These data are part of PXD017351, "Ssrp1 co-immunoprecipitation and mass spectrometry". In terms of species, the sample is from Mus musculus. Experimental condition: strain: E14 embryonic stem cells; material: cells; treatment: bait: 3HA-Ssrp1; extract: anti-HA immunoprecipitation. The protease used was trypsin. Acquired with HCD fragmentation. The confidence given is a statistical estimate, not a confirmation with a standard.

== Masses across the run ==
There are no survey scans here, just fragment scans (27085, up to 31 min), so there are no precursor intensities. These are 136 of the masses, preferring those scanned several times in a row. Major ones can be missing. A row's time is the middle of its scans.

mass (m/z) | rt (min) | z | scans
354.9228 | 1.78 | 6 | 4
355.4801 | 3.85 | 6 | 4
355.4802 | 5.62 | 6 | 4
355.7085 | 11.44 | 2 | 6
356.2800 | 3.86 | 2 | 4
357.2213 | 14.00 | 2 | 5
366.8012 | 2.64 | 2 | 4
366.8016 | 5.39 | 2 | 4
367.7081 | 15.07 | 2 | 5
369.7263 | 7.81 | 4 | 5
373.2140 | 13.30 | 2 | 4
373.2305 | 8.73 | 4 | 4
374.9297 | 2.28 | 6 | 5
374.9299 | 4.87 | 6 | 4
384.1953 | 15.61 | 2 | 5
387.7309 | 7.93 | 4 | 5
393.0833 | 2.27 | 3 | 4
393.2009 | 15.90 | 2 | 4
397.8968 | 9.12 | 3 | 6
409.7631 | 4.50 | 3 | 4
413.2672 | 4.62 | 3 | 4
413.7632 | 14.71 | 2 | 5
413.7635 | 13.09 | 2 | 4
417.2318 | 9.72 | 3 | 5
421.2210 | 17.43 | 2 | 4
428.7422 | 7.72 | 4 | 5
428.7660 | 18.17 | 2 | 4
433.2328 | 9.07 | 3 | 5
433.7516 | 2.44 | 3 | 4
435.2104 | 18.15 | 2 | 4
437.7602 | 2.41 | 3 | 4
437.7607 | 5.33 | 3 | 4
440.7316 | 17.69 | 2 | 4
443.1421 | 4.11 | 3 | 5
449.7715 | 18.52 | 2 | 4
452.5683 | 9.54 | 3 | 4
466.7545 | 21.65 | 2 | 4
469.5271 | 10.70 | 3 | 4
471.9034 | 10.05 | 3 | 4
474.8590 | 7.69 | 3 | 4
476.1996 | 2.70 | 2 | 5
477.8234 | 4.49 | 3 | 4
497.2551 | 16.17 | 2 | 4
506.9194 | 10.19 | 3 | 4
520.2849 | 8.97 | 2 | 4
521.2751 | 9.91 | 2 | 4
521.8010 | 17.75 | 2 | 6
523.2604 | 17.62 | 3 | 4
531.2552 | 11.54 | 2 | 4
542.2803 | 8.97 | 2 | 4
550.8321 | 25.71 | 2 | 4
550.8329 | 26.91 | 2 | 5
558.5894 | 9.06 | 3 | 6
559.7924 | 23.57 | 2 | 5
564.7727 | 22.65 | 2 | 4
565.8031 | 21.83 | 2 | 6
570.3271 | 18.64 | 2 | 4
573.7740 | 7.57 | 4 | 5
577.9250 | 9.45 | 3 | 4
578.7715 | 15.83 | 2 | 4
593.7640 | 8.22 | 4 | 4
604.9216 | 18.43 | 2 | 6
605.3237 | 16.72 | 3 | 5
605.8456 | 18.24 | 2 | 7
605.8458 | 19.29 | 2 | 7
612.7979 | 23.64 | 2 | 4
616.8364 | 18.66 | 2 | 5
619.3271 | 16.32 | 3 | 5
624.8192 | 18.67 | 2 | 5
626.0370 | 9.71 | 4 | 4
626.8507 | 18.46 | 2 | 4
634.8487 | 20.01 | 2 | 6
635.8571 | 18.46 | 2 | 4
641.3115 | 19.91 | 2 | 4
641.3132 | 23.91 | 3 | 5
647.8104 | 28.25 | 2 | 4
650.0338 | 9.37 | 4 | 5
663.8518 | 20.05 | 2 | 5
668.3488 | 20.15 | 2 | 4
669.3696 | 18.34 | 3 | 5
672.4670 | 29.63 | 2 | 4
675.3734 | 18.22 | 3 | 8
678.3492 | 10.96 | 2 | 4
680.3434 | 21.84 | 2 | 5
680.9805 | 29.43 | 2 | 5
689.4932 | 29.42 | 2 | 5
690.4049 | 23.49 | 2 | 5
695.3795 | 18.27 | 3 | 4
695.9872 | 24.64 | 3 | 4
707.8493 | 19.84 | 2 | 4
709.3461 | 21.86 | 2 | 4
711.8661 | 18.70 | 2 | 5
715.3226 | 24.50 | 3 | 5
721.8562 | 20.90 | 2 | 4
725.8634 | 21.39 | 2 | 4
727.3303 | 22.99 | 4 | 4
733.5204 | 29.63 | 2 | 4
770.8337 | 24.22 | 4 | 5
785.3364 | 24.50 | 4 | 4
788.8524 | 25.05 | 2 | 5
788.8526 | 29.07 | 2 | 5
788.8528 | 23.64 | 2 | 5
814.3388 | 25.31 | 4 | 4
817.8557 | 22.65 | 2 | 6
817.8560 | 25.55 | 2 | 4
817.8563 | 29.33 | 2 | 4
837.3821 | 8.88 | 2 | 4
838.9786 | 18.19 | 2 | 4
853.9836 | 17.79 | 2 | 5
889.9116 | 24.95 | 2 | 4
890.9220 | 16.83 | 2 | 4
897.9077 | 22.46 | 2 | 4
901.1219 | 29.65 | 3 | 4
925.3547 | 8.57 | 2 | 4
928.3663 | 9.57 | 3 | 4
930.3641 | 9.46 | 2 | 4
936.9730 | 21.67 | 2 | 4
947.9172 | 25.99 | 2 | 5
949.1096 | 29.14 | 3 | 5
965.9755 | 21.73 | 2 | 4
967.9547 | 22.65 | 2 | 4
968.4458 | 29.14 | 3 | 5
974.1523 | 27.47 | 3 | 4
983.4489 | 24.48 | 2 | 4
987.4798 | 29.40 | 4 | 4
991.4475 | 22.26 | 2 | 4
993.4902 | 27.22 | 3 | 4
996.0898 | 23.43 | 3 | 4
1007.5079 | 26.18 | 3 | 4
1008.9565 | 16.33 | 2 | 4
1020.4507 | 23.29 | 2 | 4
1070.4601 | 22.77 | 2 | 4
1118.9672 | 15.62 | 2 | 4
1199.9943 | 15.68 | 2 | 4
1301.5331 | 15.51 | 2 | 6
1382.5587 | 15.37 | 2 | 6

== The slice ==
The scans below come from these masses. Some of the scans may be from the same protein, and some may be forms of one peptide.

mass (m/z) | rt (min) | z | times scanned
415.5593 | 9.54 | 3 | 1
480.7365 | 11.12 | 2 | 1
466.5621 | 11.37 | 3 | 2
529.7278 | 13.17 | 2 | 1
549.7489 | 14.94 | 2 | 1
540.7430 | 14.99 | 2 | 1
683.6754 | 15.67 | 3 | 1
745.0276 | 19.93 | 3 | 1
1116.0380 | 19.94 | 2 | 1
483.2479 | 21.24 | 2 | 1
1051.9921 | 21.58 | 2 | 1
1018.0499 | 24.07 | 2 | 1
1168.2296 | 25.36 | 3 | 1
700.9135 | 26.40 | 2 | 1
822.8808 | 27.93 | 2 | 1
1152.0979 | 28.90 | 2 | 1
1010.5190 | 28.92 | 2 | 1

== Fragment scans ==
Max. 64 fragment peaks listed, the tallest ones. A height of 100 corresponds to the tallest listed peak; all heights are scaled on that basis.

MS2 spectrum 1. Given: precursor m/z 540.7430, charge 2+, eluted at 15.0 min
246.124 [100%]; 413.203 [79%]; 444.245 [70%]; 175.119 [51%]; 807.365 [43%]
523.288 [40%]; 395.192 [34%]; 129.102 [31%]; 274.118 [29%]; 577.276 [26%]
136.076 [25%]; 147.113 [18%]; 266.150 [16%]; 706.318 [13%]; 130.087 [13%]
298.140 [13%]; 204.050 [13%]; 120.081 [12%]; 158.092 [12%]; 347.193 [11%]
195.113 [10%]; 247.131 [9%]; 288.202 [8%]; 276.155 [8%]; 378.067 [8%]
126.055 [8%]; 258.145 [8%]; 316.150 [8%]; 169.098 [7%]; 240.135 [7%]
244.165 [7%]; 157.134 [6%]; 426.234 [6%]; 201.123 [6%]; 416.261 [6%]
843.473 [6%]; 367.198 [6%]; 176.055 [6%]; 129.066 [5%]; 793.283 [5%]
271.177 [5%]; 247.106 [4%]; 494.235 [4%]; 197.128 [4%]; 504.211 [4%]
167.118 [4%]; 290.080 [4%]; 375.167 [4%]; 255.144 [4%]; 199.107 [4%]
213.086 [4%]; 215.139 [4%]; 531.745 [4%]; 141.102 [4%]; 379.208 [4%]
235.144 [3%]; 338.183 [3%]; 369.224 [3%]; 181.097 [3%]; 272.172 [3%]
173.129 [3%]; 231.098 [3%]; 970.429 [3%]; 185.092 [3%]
Fragment matches: none made
Peptide candidates: unknown

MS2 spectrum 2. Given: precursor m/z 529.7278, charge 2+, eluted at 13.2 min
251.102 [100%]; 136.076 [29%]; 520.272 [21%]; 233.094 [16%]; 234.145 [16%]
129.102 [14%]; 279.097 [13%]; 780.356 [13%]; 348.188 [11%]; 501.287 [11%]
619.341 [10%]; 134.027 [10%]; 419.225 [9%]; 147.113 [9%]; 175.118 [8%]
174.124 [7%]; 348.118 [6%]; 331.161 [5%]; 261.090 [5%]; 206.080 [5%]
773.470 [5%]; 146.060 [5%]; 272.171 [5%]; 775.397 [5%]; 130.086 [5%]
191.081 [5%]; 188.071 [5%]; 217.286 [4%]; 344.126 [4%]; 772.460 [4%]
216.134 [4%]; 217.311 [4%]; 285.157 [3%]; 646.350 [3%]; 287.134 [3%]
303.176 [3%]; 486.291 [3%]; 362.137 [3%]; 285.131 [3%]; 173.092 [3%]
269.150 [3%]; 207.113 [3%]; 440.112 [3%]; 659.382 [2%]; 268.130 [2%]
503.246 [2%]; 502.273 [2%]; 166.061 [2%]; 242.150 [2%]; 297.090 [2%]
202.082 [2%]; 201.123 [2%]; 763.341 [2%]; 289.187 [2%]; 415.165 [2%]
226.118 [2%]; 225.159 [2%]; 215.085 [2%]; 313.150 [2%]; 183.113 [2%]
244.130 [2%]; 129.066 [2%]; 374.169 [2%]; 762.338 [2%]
Fragment matches: 147.113 (y1 +K), 234.145 (y2 +S), 348.188 (y3 +N), 419.225 (y4 +A), 520.272 (y5 +T), 619.341 (y6 +V), 780.356 (y7 +C[+58.0055]), 279.097 (b2 +DY), 440.112 (b3 +C[+58.0055]), 129.102 (y1-H2O), 130.086 (y1-NH3), 216.134 (y2-H2O), 331.161 (y3-NH3), 503.246 (y5-NH3), 762.338 (y7-H2O), 261.090 (b2-H2O), 251.102 (a2), 173.092 (TA internal), 183.113 (VT-H2O internal), 201.123 (VT internal), 202.082 (NS internal), 287.134 (TAN internal), 344.126 (C[+58.0055]VT-H2O internal), 362.137 (C[+58.0055]VT internal), 374.169 (TANS internal), 136.076 (imm Y)
Peptide candidates:
1. DYC[+58.0055]VTANSK: 90%

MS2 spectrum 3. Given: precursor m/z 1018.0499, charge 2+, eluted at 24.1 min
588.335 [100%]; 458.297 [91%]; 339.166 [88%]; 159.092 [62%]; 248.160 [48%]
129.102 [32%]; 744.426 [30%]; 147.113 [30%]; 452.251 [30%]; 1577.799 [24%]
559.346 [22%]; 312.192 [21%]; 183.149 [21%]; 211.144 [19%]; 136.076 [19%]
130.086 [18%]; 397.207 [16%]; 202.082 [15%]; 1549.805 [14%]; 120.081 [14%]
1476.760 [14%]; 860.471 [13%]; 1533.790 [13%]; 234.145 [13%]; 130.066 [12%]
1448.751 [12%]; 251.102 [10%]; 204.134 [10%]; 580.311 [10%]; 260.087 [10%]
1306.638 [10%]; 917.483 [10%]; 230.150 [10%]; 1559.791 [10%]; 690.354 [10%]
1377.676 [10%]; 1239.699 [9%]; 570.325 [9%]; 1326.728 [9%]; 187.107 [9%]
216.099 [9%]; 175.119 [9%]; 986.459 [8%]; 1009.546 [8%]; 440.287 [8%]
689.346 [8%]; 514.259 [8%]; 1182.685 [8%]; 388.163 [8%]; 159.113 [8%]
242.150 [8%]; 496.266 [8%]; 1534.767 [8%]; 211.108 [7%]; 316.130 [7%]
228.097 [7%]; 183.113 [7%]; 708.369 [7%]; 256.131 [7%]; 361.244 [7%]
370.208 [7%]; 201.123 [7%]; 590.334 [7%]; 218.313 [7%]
Fragment matches: 147.113 (y1 +K), 248.160 (y2 +T), 361.244 (y3 +L), 458.297 (y4 +P), 559.346 (y5 +T), 690.354 (b5), 860.471 (b7 +GL), 917.483 (b8 +G), 1306.638 (b11 +PYE), 1377.676 (b12 +A), 689.346 (b12++), 1476.760 (b13 +V), 1577.799 (b14 +T), 129.102 (y1-H2O), 130.086 (y1-NH3), 230.150 (y2-H2O), 440.287 (y4-H2O), 1559.791 (b14-H2O), 1448.751 (a13), 1549.805 (a14), 1009.546 (precursor-NH3++), 312.192 (TPL internal), 136.076 (imm Y)
Peptide candidates:
1. LREQYGLGPYEAVTPLTK: 99%

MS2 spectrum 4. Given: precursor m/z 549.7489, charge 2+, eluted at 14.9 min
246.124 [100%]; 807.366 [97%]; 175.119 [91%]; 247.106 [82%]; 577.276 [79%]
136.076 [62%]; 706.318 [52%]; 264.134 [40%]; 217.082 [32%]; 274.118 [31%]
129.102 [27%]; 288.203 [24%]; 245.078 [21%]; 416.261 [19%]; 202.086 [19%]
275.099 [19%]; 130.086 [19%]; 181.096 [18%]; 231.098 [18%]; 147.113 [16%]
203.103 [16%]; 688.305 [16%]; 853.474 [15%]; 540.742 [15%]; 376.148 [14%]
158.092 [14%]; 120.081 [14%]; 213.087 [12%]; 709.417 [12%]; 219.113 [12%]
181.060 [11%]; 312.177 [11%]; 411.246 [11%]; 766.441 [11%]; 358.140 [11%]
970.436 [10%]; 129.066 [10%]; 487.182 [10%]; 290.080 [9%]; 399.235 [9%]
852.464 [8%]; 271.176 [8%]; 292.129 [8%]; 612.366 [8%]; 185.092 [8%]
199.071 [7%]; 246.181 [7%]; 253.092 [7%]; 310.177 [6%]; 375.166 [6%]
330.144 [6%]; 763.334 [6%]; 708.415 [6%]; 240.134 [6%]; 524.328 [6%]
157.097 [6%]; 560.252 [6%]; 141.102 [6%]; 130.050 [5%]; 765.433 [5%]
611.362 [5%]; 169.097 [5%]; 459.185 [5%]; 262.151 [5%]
Fragment matches: 175.119 (y1 +R), 288.203 (y2 +L), 416.261 (y3 +Q), 577.276 (y4 +C[+58.0055]), 706.318 (y5 +E), 807.366 (y6 +T), 970.436 (y7 +Y), 292.129 (b2 +QY), 158.092 (y1-NH3), 271.176 (y2-NH3), 399.235 (y3-NH3), 560.252 (y4-NH3), 688.305 (y5-H2O), 274.118 (b2-H2O), 275.099 (b2-NH3), 375.166 (b3-H2O), 376.148 (b3-NH3), 264.134 (a2), 540.742 (precursor-H2O++), 203.103 (TE-CO internal), 213.087 (TE-H2O internal), 231.098 (TE internal), 290.080 (C[+58.0055]Q internal), 136.076 (imm Y)
Peptide candidates:
1. QYTEC[+58.0055]QLR: 90%

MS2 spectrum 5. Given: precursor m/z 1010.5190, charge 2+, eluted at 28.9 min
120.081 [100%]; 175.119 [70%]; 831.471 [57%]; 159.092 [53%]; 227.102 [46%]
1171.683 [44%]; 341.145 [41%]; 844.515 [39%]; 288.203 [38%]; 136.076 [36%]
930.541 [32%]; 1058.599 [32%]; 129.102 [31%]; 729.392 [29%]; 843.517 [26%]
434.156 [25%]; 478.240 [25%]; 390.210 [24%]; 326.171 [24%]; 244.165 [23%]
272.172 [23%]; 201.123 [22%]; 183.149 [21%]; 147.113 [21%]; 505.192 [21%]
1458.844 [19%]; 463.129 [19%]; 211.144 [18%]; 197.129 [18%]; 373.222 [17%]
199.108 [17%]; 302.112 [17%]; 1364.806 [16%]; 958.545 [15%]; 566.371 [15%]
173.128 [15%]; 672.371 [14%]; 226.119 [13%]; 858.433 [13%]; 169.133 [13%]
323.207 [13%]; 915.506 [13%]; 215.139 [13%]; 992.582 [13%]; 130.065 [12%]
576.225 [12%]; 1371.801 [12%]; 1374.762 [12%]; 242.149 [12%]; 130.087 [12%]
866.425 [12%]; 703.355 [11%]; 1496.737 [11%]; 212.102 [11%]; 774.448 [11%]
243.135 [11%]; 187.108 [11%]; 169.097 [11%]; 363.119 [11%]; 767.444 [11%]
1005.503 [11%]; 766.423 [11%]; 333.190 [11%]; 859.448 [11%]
Fragment matches: 175.119 (y1 +R), 333.190 (y3 +SA), 390.210 (y4 +G), 774.448 (y8), 831.471 (y9 +G), 930.541 (y10 +V), 1058.599 (y11 +Q), 1171.683 (y12 +L), 1371.801 (y14 +SI), 1458.844 (y15 +S), 302.112 (b2 +WD), 463.129 (b3 +C[+58.0055]), 159.092 (imm W)
Peptide candidates:
1. WDC[+58.0055]VSSILQVGGTIIGSAR: 90%

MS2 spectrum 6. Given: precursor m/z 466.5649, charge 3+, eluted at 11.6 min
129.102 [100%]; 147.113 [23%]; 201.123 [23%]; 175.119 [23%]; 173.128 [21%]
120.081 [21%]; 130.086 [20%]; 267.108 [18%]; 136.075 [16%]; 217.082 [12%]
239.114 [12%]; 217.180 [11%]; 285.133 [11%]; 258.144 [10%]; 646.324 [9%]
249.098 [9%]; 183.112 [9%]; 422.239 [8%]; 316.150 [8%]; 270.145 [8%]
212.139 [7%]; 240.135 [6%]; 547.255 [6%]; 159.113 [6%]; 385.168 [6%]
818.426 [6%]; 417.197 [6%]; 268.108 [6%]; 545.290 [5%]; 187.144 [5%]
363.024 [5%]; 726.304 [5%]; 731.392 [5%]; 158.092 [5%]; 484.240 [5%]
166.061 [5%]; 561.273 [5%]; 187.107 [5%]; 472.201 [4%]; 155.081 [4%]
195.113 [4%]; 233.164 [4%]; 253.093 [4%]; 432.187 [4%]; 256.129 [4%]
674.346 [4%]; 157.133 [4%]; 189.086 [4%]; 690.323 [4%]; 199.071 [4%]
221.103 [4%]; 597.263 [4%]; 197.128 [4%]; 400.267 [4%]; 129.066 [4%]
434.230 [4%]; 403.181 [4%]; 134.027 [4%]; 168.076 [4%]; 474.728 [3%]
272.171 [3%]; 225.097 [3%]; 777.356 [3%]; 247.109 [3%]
Fragment matches: 147.113 (y1 +K), 422.239 (y3 +FQ), 267.108 (b2 +HE), 726.304 (b6), 432.187 (b7++ +H), 129.102 (y1-H2O), 130.086 (y1-NH3), 258.144 (y2-NH3), 249.098 (b2-H2O), 239.114 (a2), 120.081 (imm F)
Peptide candidates:
1. HESKEDHIFQK: 80%

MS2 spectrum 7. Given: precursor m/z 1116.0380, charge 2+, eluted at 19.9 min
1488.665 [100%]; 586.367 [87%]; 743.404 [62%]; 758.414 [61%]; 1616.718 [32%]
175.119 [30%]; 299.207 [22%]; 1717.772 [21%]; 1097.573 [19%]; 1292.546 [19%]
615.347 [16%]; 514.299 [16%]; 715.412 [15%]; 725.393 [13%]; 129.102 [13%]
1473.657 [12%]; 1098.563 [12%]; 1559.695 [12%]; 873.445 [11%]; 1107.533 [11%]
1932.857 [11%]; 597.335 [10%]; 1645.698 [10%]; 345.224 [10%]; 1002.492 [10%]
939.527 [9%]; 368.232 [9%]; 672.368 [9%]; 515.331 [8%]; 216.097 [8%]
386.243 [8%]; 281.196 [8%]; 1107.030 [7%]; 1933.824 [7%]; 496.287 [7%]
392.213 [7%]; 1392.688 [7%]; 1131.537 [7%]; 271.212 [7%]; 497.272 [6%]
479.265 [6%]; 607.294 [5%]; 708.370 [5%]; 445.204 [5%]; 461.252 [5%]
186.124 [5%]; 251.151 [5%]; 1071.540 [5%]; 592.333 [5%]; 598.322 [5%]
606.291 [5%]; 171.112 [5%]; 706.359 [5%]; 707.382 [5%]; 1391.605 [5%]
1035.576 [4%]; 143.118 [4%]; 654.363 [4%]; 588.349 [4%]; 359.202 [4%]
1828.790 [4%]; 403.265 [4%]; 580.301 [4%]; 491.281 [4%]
Fragment matches: 175.119 (y1 +R), 345.224 (y3 +GI), 515.331 (y5 +GL), 586.367 (y6 +A), 758.414 (y8 +GD), 873.445 (y9 +D), 1002.492 (y10 +E), 1131.537 (y11 +E), 1292.546 (y12 +C[+58.0055]), 1391.605 (y13 +V), 1488.665 (y14 +P), 1559.695 (y15 +A), 1616.718 (y16 +G), 1717.772 (y17 +T), 1932.857 (y19 +SQ), 186.124 (b2 +KG), 299.207 (b3 +I), 386.243 (b4 +S), 514.299 (b5 +Q), 615.347 (b6 +T), 672.368 (b7 +G), 743.404 (b8 +A), 939.527 (b10 +PV), 1473.657 (b14), 1645.698 (b16 +GD), 1828.790 (y18-NH3), 281.196 (b3-H2O), 368.232 (b4-H2O), 496.287 (b5-H2O), 497.272 (b5-NH3), 597.335 (b6-H2O), 598.322 (b6-NH3), 654.363 (b7-H2O), 725.393 (b8-H2O), 606.291 (b12-H2O++), 271.212 (a3), 715.412 (a8), 1107.030 (precursor-H2O++), 1107.533 (precursor-NH3++), 143.118 (GI-CO internal), 171.112 (GI internal), 216.097 (SQ internal)
Peptide candidates:
1. KGISQTGAPVC[+58.0055]EEDGDAGLGIR: 90%

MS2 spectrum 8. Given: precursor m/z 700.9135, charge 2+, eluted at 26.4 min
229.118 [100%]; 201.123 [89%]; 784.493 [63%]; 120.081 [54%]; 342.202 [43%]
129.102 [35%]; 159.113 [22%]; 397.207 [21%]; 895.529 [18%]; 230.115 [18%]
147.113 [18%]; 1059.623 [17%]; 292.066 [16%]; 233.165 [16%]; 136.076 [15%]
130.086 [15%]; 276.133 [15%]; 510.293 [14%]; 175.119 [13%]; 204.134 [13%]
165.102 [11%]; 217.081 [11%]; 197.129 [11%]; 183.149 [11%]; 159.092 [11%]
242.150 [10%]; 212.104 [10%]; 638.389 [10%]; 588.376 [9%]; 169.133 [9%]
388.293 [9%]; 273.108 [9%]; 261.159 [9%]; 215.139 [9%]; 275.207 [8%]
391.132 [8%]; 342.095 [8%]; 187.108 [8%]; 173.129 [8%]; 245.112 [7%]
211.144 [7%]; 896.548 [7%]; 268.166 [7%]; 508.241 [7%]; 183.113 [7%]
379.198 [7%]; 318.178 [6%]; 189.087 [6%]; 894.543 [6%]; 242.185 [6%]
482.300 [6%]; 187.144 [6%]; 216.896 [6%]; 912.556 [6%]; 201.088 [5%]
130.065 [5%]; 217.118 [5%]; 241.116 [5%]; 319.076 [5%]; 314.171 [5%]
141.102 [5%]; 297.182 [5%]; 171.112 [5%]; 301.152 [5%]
Fragment matches: 147.113 (y1 +K), 275.207 (y2 +K), 388.293 (y3 +L), 588.376 (y5 +AE), 784.493 (y7 +PV), 912.556 (y8 +Q), 1059.623 (y9 +F), 229.118 (b2 +DL), 342.202 (b3 +L), 129.102 (y1-H2O), 130.086 (y1-NH3), 894.543 (y8-H2O), 895.529 (y8-NH3), 201.123 (a2), 169.133 (PV-CO internal), 171.112 (VA internal), 197.129 (PV internal), 201.088 (AE internal), 233.165 (LF-CO internal), 242.185 (LK internal), 261.159 (LF internal), 268.166 (PVA internal), 276.133 (FQ internal), 314.171 (AEL internal), 397.207 (PVAE internal), 510.293 (PVAEL internal), 638.389 (PVAELK internal), 120.081 (imm F)
Peptide candidates:
1. DLLFQPVAELKK: 99%

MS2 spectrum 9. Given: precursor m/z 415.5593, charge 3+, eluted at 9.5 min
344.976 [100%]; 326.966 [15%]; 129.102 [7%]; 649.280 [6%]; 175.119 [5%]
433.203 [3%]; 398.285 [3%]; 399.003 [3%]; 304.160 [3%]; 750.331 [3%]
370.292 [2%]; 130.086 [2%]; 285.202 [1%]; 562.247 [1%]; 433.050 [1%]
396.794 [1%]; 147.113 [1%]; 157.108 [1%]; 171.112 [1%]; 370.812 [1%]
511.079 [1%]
Fragment matches: 175.119 (y1 +R), 304.160 (y2 +E), 433.203 (y3 +E), 562.247 (y4 +E), 649.280 (y5 +S), 750.331 (y6 +T), 285.202 (b2 +RK), 398.285 (b3 +L), 157.108 (y1-H2O), 370.292 (a3)
Peptide candidates:
1. RKLPTSEEER: 99%

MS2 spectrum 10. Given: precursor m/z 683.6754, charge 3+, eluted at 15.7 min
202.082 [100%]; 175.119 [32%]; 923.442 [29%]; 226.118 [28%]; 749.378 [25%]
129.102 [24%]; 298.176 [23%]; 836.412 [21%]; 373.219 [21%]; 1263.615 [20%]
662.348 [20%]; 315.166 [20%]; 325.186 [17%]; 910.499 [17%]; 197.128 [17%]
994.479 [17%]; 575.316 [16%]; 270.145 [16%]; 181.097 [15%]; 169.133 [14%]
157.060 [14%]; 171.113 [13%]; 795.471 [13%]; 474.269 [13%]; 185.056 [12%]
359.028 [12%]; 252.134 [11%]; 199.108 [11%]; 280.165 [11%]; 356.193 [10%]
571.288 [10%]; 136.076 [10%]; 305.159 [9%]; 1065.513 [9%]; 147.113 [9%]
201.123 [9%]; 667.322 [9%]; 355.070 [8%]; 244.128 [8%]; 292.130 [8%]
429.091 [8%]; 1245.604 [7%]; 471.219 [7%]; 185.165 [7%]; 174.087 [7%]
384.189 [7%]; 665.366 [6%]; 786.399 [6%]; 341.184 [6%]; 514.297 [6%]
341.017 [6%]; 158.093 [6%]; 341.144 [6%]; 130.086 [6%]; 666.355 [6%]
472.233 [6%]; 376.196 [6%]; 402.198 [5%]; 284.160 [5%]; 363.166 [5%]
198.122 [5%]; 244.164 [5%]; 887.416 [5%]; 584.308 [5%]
Fragment matches: 175.119 (y1 +R), 373.219 (y3 +PT), 474.269 (y4 +T), 575.316 (y5 +T), 662.348 (y6 +S), 749.378 (y7 +S), 836.412 (y8 +S), 923.442 (y9 +S), 994.479 (y10 +A), 1065.513 (y11 +A), 1263.615 (y13 +PT), 202.082 (b2 +SN), 315.166 (b3 +I), 402.198 (b4 +S), 786.399 (b8), 158.093 (y1-NH3), 356.193 (y3-NH3), 1245.604 (y13-H2O), 185.056 (b2-NH3), 384.189 (b4-H2O), 471.219 (b5-H2O), 174.087 (a2), 169.133 (PV-CO internal), 171.113 (TP-CO internal), 181.097 (TP-H2O internal), 197.128 (PV internal), 199.108 (TP internal), 201.123 (IS internal), 226.118 (TAA-H2O internal), 244.128 (TAA internal), 252.134 (PTA-H2O internal), 270.145 (PTA internal), 280.165 (PVT-H2O internal), 284.160 (SPV internal), 298.176 (PVT internal), 341.184 (PTAA internal)
Peptide candidates:
1. SNISSPVTPTAASSSSTTPTR: 99%

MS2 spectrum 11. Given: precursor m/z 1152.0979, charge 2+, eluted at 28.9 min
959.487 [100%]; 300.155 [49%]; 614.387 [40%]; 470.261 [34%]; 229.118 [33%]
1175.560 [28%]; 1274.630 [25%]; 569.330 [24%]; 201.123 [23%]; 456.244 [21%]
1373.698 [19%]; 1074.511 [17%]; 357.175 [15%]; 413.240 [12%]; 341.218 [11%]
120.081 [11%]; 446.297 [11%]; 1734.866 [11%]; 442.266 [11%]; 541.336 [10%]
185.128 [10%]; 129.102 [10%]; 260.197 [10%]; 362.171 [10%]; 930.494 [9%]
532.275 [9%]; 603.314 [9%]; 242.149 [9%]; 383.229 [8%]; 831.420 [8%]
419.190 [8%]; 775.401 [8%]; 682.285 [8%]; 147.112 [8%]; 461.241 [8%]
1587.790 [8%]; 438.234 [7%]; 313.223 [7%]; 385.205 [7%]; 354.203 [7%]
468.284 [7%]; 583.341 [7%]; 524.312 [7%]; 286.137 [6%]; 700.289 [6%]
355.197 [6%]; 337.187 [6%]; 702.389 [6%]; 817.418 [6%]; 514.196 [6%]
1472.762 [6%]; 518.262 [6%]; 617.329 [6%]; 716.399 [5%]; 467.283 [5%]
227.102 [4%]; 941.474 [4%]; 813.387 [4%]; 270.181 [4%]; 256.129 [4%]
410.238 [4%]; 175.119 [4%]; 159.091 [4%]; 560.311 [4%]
Fragment matches: 147.112 (y1 +K), 260.197 (y2 +L), 446.297 (y4 +SV), 614.387 (y6 +PA), 775.401 (y7 +C[+58.0055]), 959.487 (y9 +PS), 1074.511 (y10 +D), 1175.560 (y11 +T), 1274.630 (y12 +V), 1373.698 (y13 +V), 1472.762 (y14 +V), 1587.790 (y15 +D), 1734.866 (y16 +F), 229.118 (b2 +DI), 300.155 (b3 +A), 413.240 (b4 +L), 470.261 (b5 +G), 569.330 (b6 +V), 716.399 (b7 +F), 831.420 (b8 +D), 930.494 (b9 +V), 129.102 (y1-H2O), 941.474 (y9-H2O), 201.123 (a2), 442.266 (a5), 541.336 (a6), 185.128 (IA internal), 242.149 (ALG internal), 256.129 (PAS internal), 270.181 (LGV internal), 341.218 (ALGV internal), 355.197 (PASV internal), 362.171 (VFD internal), 419.190 (GVFD internal), 461.241 (VFDV internal), 468.284 (PASVL internal), 514.196 (PSC[+58.0055]PA internal), 120.081 (imm F)
Peptide candidates:
1. DIALGVFDVVVTDPSC[+58.0055]PASVLK: 90%

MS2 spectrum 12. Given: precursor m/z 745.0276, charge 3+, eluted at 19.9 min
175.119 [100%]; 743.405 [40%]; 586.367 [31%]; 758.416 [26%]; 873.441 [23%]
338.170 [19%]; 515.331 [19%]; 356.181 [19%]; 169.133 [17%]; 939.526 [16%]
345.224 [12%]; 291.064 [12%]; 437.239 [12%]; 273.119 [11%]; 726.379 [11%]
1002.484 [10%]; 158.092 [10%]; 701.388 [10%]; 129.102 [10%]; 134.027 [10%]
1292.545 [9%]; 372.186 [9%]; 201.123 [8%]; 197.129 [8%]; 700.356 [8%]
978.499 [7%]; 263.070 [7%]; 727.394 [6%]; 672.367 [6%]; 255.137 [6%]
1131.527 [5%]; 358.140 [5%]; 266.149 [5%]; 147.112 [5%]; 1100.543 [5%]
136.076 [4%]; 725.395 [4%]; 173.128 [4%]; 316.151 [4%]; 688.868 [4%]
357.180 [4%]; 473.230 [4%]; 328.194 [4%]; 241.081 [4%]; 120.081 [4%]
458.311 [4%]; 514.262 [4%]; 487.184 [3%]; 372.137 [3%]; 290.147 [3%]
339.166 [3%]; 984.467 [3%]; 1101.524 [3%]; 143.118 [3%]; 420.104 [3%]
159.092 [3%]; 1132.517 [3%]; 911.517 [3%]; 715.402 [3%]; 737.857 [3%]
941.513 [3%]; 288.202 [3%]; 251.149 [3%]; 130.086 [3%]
Fragment matches: 175.119 (y1 +R), 288.202 (y2 +I), 345.224 (y3 +G), 458.311 (y4 +L), 515.331 (y5 +G), 586.367 (y6 +A), 701.388 (y7 +D), 758.416 (y8 +G), 873.441 (y9 +D), 1002.484 (y10 +E), 1131.527 (y11 +E), 1292.545 (y12 +C[+58.0055]), 672.367 (b7), 743.405 (b8 +A), 939.526 (b10 +PV), 1100.543 (b11 +C[+58.0055]), 158.092 (y1-NH3), 328.194 (y3-NH3), 984.467 (y10-H2O), 725.395 (b8-H2O), 726.379 (b8-NH3), 169.133 (PV-CO internal), 173.128 (IS-CO internal), 197.129 (PV internal), 201.123 (IS internal), 263.070 (C[+58.0055]E-CO internal), 291.064 (C[+58.0055]E internal), 357.180 (DAGL internal), 420.104 (C[+58.0055]EE internal), 487.184 (PVC[+58.0055]E internal)
Peptide candidates:
1. KGISQTGAPVC[+58.0055]EEDGDAGLGIR selected as M+2: 90%

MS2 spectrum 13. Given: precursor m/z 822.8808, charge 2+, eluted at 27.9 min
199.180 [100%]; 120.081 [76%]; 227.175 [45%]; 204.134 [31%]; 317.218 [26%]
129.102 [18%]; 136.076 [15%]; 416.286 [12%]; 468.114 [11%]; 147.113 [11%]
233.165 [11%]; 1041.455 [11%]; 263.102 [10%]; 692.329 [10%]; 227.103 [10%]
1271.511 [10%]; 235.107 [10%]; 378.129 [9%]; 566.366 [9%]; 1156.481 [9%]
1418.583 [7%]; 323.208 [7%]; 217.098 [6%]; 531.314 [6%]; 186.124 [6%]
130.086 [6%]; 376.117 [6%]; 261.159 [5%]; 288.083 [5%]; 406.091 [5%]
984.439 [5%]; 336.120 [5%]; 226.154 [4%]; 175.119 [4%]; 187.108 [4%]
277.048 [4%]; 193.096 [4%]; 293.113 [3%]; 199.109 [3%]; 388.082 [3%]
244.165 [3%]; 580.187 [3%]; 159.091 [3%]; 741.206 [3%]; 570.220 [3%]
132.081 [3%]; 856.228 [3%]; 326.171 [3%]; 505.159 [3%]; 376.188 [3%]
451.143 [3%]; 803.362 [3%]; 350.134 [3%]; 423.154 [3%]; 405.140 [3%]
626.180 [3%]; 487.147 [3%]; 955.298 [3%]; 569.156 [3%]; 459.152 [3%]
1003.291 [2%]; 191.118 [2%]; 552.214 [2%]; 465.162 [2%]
Fragment matches: 147.113 (y1 +K), 204.134 (y2 +G), 317.218 (y3 +L), 416.286 (y4 +V), 531.314 (y5 +D), 692.329 (y6 +C[+58.0055]), 984.439 (y8 +YE), 1041.455 (y9 +G), 1156.481 (y10 +D), 1271.511 (y11 +D), 1418.583 (y12 +F), 227.175 (b2 +LL), 129.102 (y1-H2O), 130.086 (y1-NH3), 186.124 (y2-H2O), 187.108 (y2-NH3), 803.362 (y7-H2O), 199.180 (a2), 233.165 (LF-CO internal), 235.107 (FD-CO internal), 261.159 (LF internal), 263.102 (FD internal), 277.048 (C[+58.0055]D internal), 288.083 (DDG internal), 293.113 (YE internal), 336.120 (DGY internal), 350.134 (GYE internal), 376.117 (C[+58.0055]DV internal), 376.188 (LFD internal), 378.129 (FDD internal), 388.082 (EC[+58.0055]D-H2O internal), 406.091 (EC[+58.0055]D internal), 451.143 (DDGY internal), 465.162 (DGYE internal), 505.159 (EC[+58.0055]DV internal), 569.156 (YEC[+58.0055]D internal), 120.081 (imm F), 136.076 (imm Y)
Peptide candidates:
1. LLFDDGYEC[+58.0055]DVLGK: 90%

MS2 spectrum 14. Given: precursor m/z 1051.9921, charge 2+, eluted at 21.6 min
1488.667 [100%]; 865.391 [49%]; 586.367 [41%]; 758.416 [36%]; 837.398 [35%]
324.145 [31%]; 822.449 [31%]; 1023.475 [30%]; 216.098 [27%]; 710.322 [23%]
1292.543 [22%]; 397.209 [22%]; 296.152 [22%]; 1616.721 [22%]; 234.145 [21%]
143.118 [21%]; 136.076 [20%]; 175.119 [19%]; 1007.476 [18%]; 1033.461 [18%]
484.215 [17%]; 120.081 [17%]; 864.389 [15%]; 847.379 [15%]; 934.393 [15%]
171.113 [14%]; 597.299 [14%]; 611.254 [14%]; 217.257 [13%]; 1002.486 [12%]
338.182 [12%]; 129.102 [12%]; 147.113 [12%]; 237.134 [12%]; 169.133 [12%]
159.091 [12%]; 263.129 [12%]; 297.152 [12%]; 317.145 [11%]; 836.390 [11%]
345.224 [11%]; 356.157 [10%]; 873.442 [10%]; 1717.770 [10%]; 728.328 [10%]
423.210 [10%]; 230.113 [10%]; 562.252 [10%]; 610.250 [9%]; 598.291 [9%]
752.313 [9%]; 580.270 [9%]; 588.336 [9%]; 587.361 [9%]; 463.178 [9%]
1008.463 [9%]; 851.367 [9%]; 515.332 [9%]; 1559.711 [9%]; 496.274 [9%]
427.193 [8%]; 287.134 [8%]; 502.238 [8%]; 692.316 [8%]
Compared with scan 7, the neutral mass is about 128.09 Da lighter. Shared peaks include that scan's y8, y9, y10, y12, y14, y15, y16 and y17. Moved by the same mass: scan 7's b3 to 171.113 (b2 here).
Fragment matches: 175.119 (y1 +R), 345.224 (y3 +GI), 515.332 (y5 +GL), 586.367 (y6 +A), 758.416 (y8 +GD), 873.442 (y9 +D), 1002.486 (y10 +E), 1292.543 (y12 +C[+58.0055]E), 1488.667 (y14 +PV), 1559.711 (y15 +A), 1616.721 (y16 +G), 1717.770 (y17 +T), 1023.475 (y20++ +ISQ), 171.113 (b2 +GI), 597.299 (b7-H2O), 143.118 (a2), 230.113 (TGA internal), 287.134 (QTG internal), 317.145 (SQT internal)
Peptide candidates:
1. GISQTGAPVC[+58.0055]EEDGDAGLGIR: 90%

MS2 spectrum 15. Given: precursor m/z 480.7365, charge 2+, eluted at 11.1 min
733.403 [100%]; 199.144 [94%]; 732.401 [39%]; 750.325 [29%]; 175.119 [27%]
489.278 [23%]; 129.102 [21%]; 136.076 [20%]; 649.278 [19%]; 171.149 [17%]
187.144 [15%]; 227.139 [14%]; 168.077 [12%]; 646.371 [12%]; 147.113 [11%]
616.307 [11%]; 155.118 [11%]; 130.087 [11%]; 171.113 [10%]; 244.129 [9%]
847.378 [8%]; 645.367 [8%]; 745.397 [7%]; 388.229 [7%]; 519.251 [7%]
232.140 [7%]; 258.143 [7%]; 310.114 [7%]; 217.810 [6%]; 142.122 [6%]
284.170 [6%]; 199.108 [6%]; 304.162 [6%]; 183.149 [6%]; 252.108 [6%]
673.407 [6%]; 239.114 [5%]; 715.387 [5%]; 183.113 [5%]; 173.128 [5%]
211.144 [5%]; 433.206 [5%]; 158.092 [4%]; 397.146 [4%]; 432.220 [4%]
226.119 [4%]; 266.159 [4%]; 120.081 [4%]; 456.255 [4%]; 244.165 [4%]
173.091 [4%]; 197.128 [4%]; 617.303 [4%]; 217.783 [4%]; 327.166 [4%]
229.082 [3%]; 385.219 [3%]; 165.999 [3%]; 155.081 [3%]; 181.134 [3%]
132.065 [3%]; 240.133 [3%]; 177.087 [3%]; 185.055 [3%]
Relative to scan 9, the neutral mass is about 284.20 Da lighter. Recurring here: that scan's y1, y2, y3, y5 and y6.
Fragment matches: 175.119 (y1 +R), 304.162 (y2 +E), 433.206 (y3 +E), 649.278 (y5 +SE), 750.325 (y6 +T), 847.378 (y7 +P), 211.144 (b2 +LP), 158.092 (y1-NH3), 183.149 (a2)
Peptide candidates:
1. LPTSEEER: 99%

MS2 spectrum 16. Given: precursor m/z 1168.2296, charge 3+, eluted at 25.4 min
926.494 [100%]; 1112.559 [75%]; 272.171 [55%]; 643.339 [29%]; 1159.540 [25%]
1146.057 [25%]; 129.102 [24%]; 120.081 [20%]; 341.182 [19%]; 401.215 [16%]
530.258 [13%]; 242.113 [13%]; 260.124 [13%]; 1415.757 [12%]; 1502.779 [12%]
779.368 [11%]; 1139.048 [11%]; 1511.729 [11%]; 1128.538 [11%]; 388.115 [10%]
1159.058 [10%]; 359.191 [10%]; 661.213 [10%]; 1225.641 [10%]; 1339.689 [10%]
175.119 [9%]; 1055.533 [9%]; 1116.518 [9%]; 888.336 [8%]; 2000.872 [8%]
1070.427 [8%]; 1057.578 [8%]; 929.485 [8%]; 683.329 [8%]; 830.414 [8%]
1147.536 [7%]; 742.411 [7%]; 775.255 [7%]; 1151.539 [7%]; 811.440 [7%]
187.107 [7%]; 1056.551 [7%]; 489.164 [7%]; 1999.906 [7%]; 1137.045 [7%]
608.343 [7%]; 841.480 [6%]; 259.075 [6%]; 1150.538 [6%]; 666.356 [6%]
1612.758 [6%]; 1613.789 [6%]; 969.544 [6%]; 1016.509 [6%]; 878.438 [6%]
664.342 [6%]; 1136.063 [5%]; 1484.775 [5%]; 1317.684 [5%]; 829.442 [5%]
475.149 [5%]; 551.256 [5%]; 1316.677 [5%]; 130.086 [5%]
Fragment matches: 175.119 (y1 +R), 272.171 (y2 +P), 401.215 (y3 +E), 530.258 (y4 +E), 643.339 (y5 +L), 829.442 (y7 +SV), 926.494 (y8 +P), 1055.533 (y9 +E), 1112.559 (y10 +G), 1225.641 (y11 +I), 1339.689 (y12 +N), 1511.729 (y14 +GD), 1612.758 (y15 +T), 1999.906 (y18 +PC[+58.0055]E), 260.124 (b3 +SAT), 359.191 (b4 +V), 742.411 (b8), 841.480 (b9 +V), 969.544 (b11 +GA), 1316.677 (b14 +AEF), 1415.757 (b15 +V), 1502.779 (b16 +S), 811.440 (y7-H2O), 242.113 (b3-H2O), 341.182 (b4-H2O), 1484.775 (b16-H2O), 187.107 (VS internal), 259.075 (PC[+58.0055] internal), 388.115 (PC[+58.0055]E internal), 475.149 (SPC[+58.0055]E internal), 489.164 (PC[+58.0055]ET internal), 661.213 (PC[+58.0055]ETGD internal), 120.081 (imm F), 1317.684 (b14 M+1)
Peptide candidates:
1. SATVKPGTVGAAEFVSPC[+58.0055]ETGDNIGEPSVLEEPR selected as M+1: 90%

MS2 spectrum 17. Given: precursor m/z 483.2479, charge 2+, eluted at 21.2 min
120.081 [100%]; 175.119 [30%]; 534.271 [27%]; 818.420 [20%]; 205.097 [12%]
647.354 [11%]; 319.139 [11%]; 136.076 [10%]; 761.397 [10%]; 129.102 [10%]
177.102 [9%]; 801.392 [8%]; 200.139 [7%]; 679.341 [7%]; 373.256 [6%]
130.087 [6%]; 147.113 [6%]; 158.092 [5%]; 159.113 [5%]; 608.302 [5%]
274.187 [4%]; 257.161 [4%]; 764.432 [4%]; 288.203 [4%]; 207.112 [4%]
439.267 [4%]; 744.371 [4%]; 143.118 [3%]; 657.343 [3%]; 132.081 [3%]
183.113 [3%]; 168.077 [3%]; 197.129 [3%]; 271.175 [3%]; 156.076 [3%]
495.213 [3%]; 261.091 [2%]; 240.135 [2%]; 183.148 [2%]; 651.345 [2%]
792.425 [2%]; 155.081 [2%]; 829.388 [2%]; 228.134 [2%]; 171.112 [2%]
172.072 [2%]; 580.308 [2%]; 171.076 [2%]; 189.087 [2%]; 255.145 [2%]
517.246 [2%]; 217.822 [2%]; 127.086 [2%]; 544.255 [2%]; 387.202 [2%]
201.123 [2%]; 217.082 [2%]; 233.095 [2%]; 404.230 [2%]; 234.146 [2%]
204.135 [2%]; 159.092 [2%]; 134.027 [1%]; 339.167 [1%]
Fragment matches: 175.119 (y1 +R), 274.187 (y2 +V), 373.256 (y3 +V), 534.271 (y4 +C[+58.0055]), 647.354 (y5 +I), 761.397 (y6 +N), 818.420 (y7 +G), 205.097 (b2 +FG), 319.139 (b3 +N), 158.092 (y1-NH3), 257.161 (y2-NH3), 517.246 (y4-NH3), 744.371 (y6-NH3), 801.392 (y7-NH3), 177.102 (a2), 172.072 (GN internal), 200.139 (NI-CO internal), 228.134 (NI internal), 233.095 (C[+58.0055]V-CO internal), 261.091 (C[+58.0055]V internal), 120.081 (imm F)
Peptide candidates:
1. FGNIC[+58.0055]VVR: 90%

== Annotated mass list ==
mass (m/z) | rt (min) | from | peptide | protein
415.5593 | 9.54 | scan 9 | RKLPTSEEER | Tp53bp1
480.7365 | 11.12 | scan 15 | LPTSEEER | Tp53bp1
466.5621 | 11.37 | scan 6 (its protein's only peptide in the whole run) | HESKEDHIFQK (uncertain) | Pdcd2, if the peptide is right (rests on one peptide)
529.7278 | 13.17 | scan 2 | DYC[+58.0055]VTANSK | Ldha
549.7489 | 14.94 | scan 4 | QYTEC[+58.0055]QLR | Tp53bp1
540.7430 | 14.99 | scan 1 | no label | -
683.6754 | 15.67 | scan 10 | SNISSPVTPTAASSSSTTPTR | Tp53bp1
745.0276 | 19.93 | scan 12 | KGISQTGAPVC[+58.0055]EEDGDAGLGIR selected as M+2 | Tp53bp1
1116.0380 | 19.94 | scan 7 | KGISQTGAPVC[+58.0055]EEDGDAGLGIR | Tp53bp1
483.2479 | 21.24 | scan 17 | FGNIC[+58.0055]VVR | Sf3b3
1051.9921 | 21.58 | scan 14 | GISQTGAPVC[+58.0055]EEDGDAGLGIR | Tp53bp1
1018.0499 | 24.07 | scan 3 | LREQYGLGPYEAVTPLTK | Tp53bp1
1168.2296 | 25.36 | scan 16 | SATVKPGTVGAAEFVSPC[+58.0055]ETGDNIGEPSVLEEPR selected as M+1 | Tp53bp1
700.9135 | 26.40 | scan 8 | DLLFQPVAELKK | Pfkp
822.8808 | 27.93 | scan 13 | LLFDDGYEC[+58.0055]DVLGK | Tp53bp1
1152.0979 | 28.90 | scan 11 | DIALGVFDVVVTDPSC[+58.0055]PASVLK | Tp53bp1
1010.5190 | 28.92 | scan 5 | WDC[+58.0055]VSSILQVGGTIIGSAR | Pfkp

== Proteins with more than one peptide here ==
- Scans 3, 4, 7, 9, 10, 11, 12, 13, 14, 15 and 16: 10 peptides of TP53-binding protein 1 (Tp53bp1, P70399). These scans cover residues 1362-1383, 1514-1527, 1593-1610, 1628-1648, 1665-1674, 1683-1716, 1771-1778 and 1908-1929 of its 1969 residues.
- Scans 5 and 8: 2 peptides of ATP-dependent 6-phosphofructokinase, platelet type (Pfkp, Q9WUA3). These scans cover residues 78-96 and 725-736 of its 784 residues.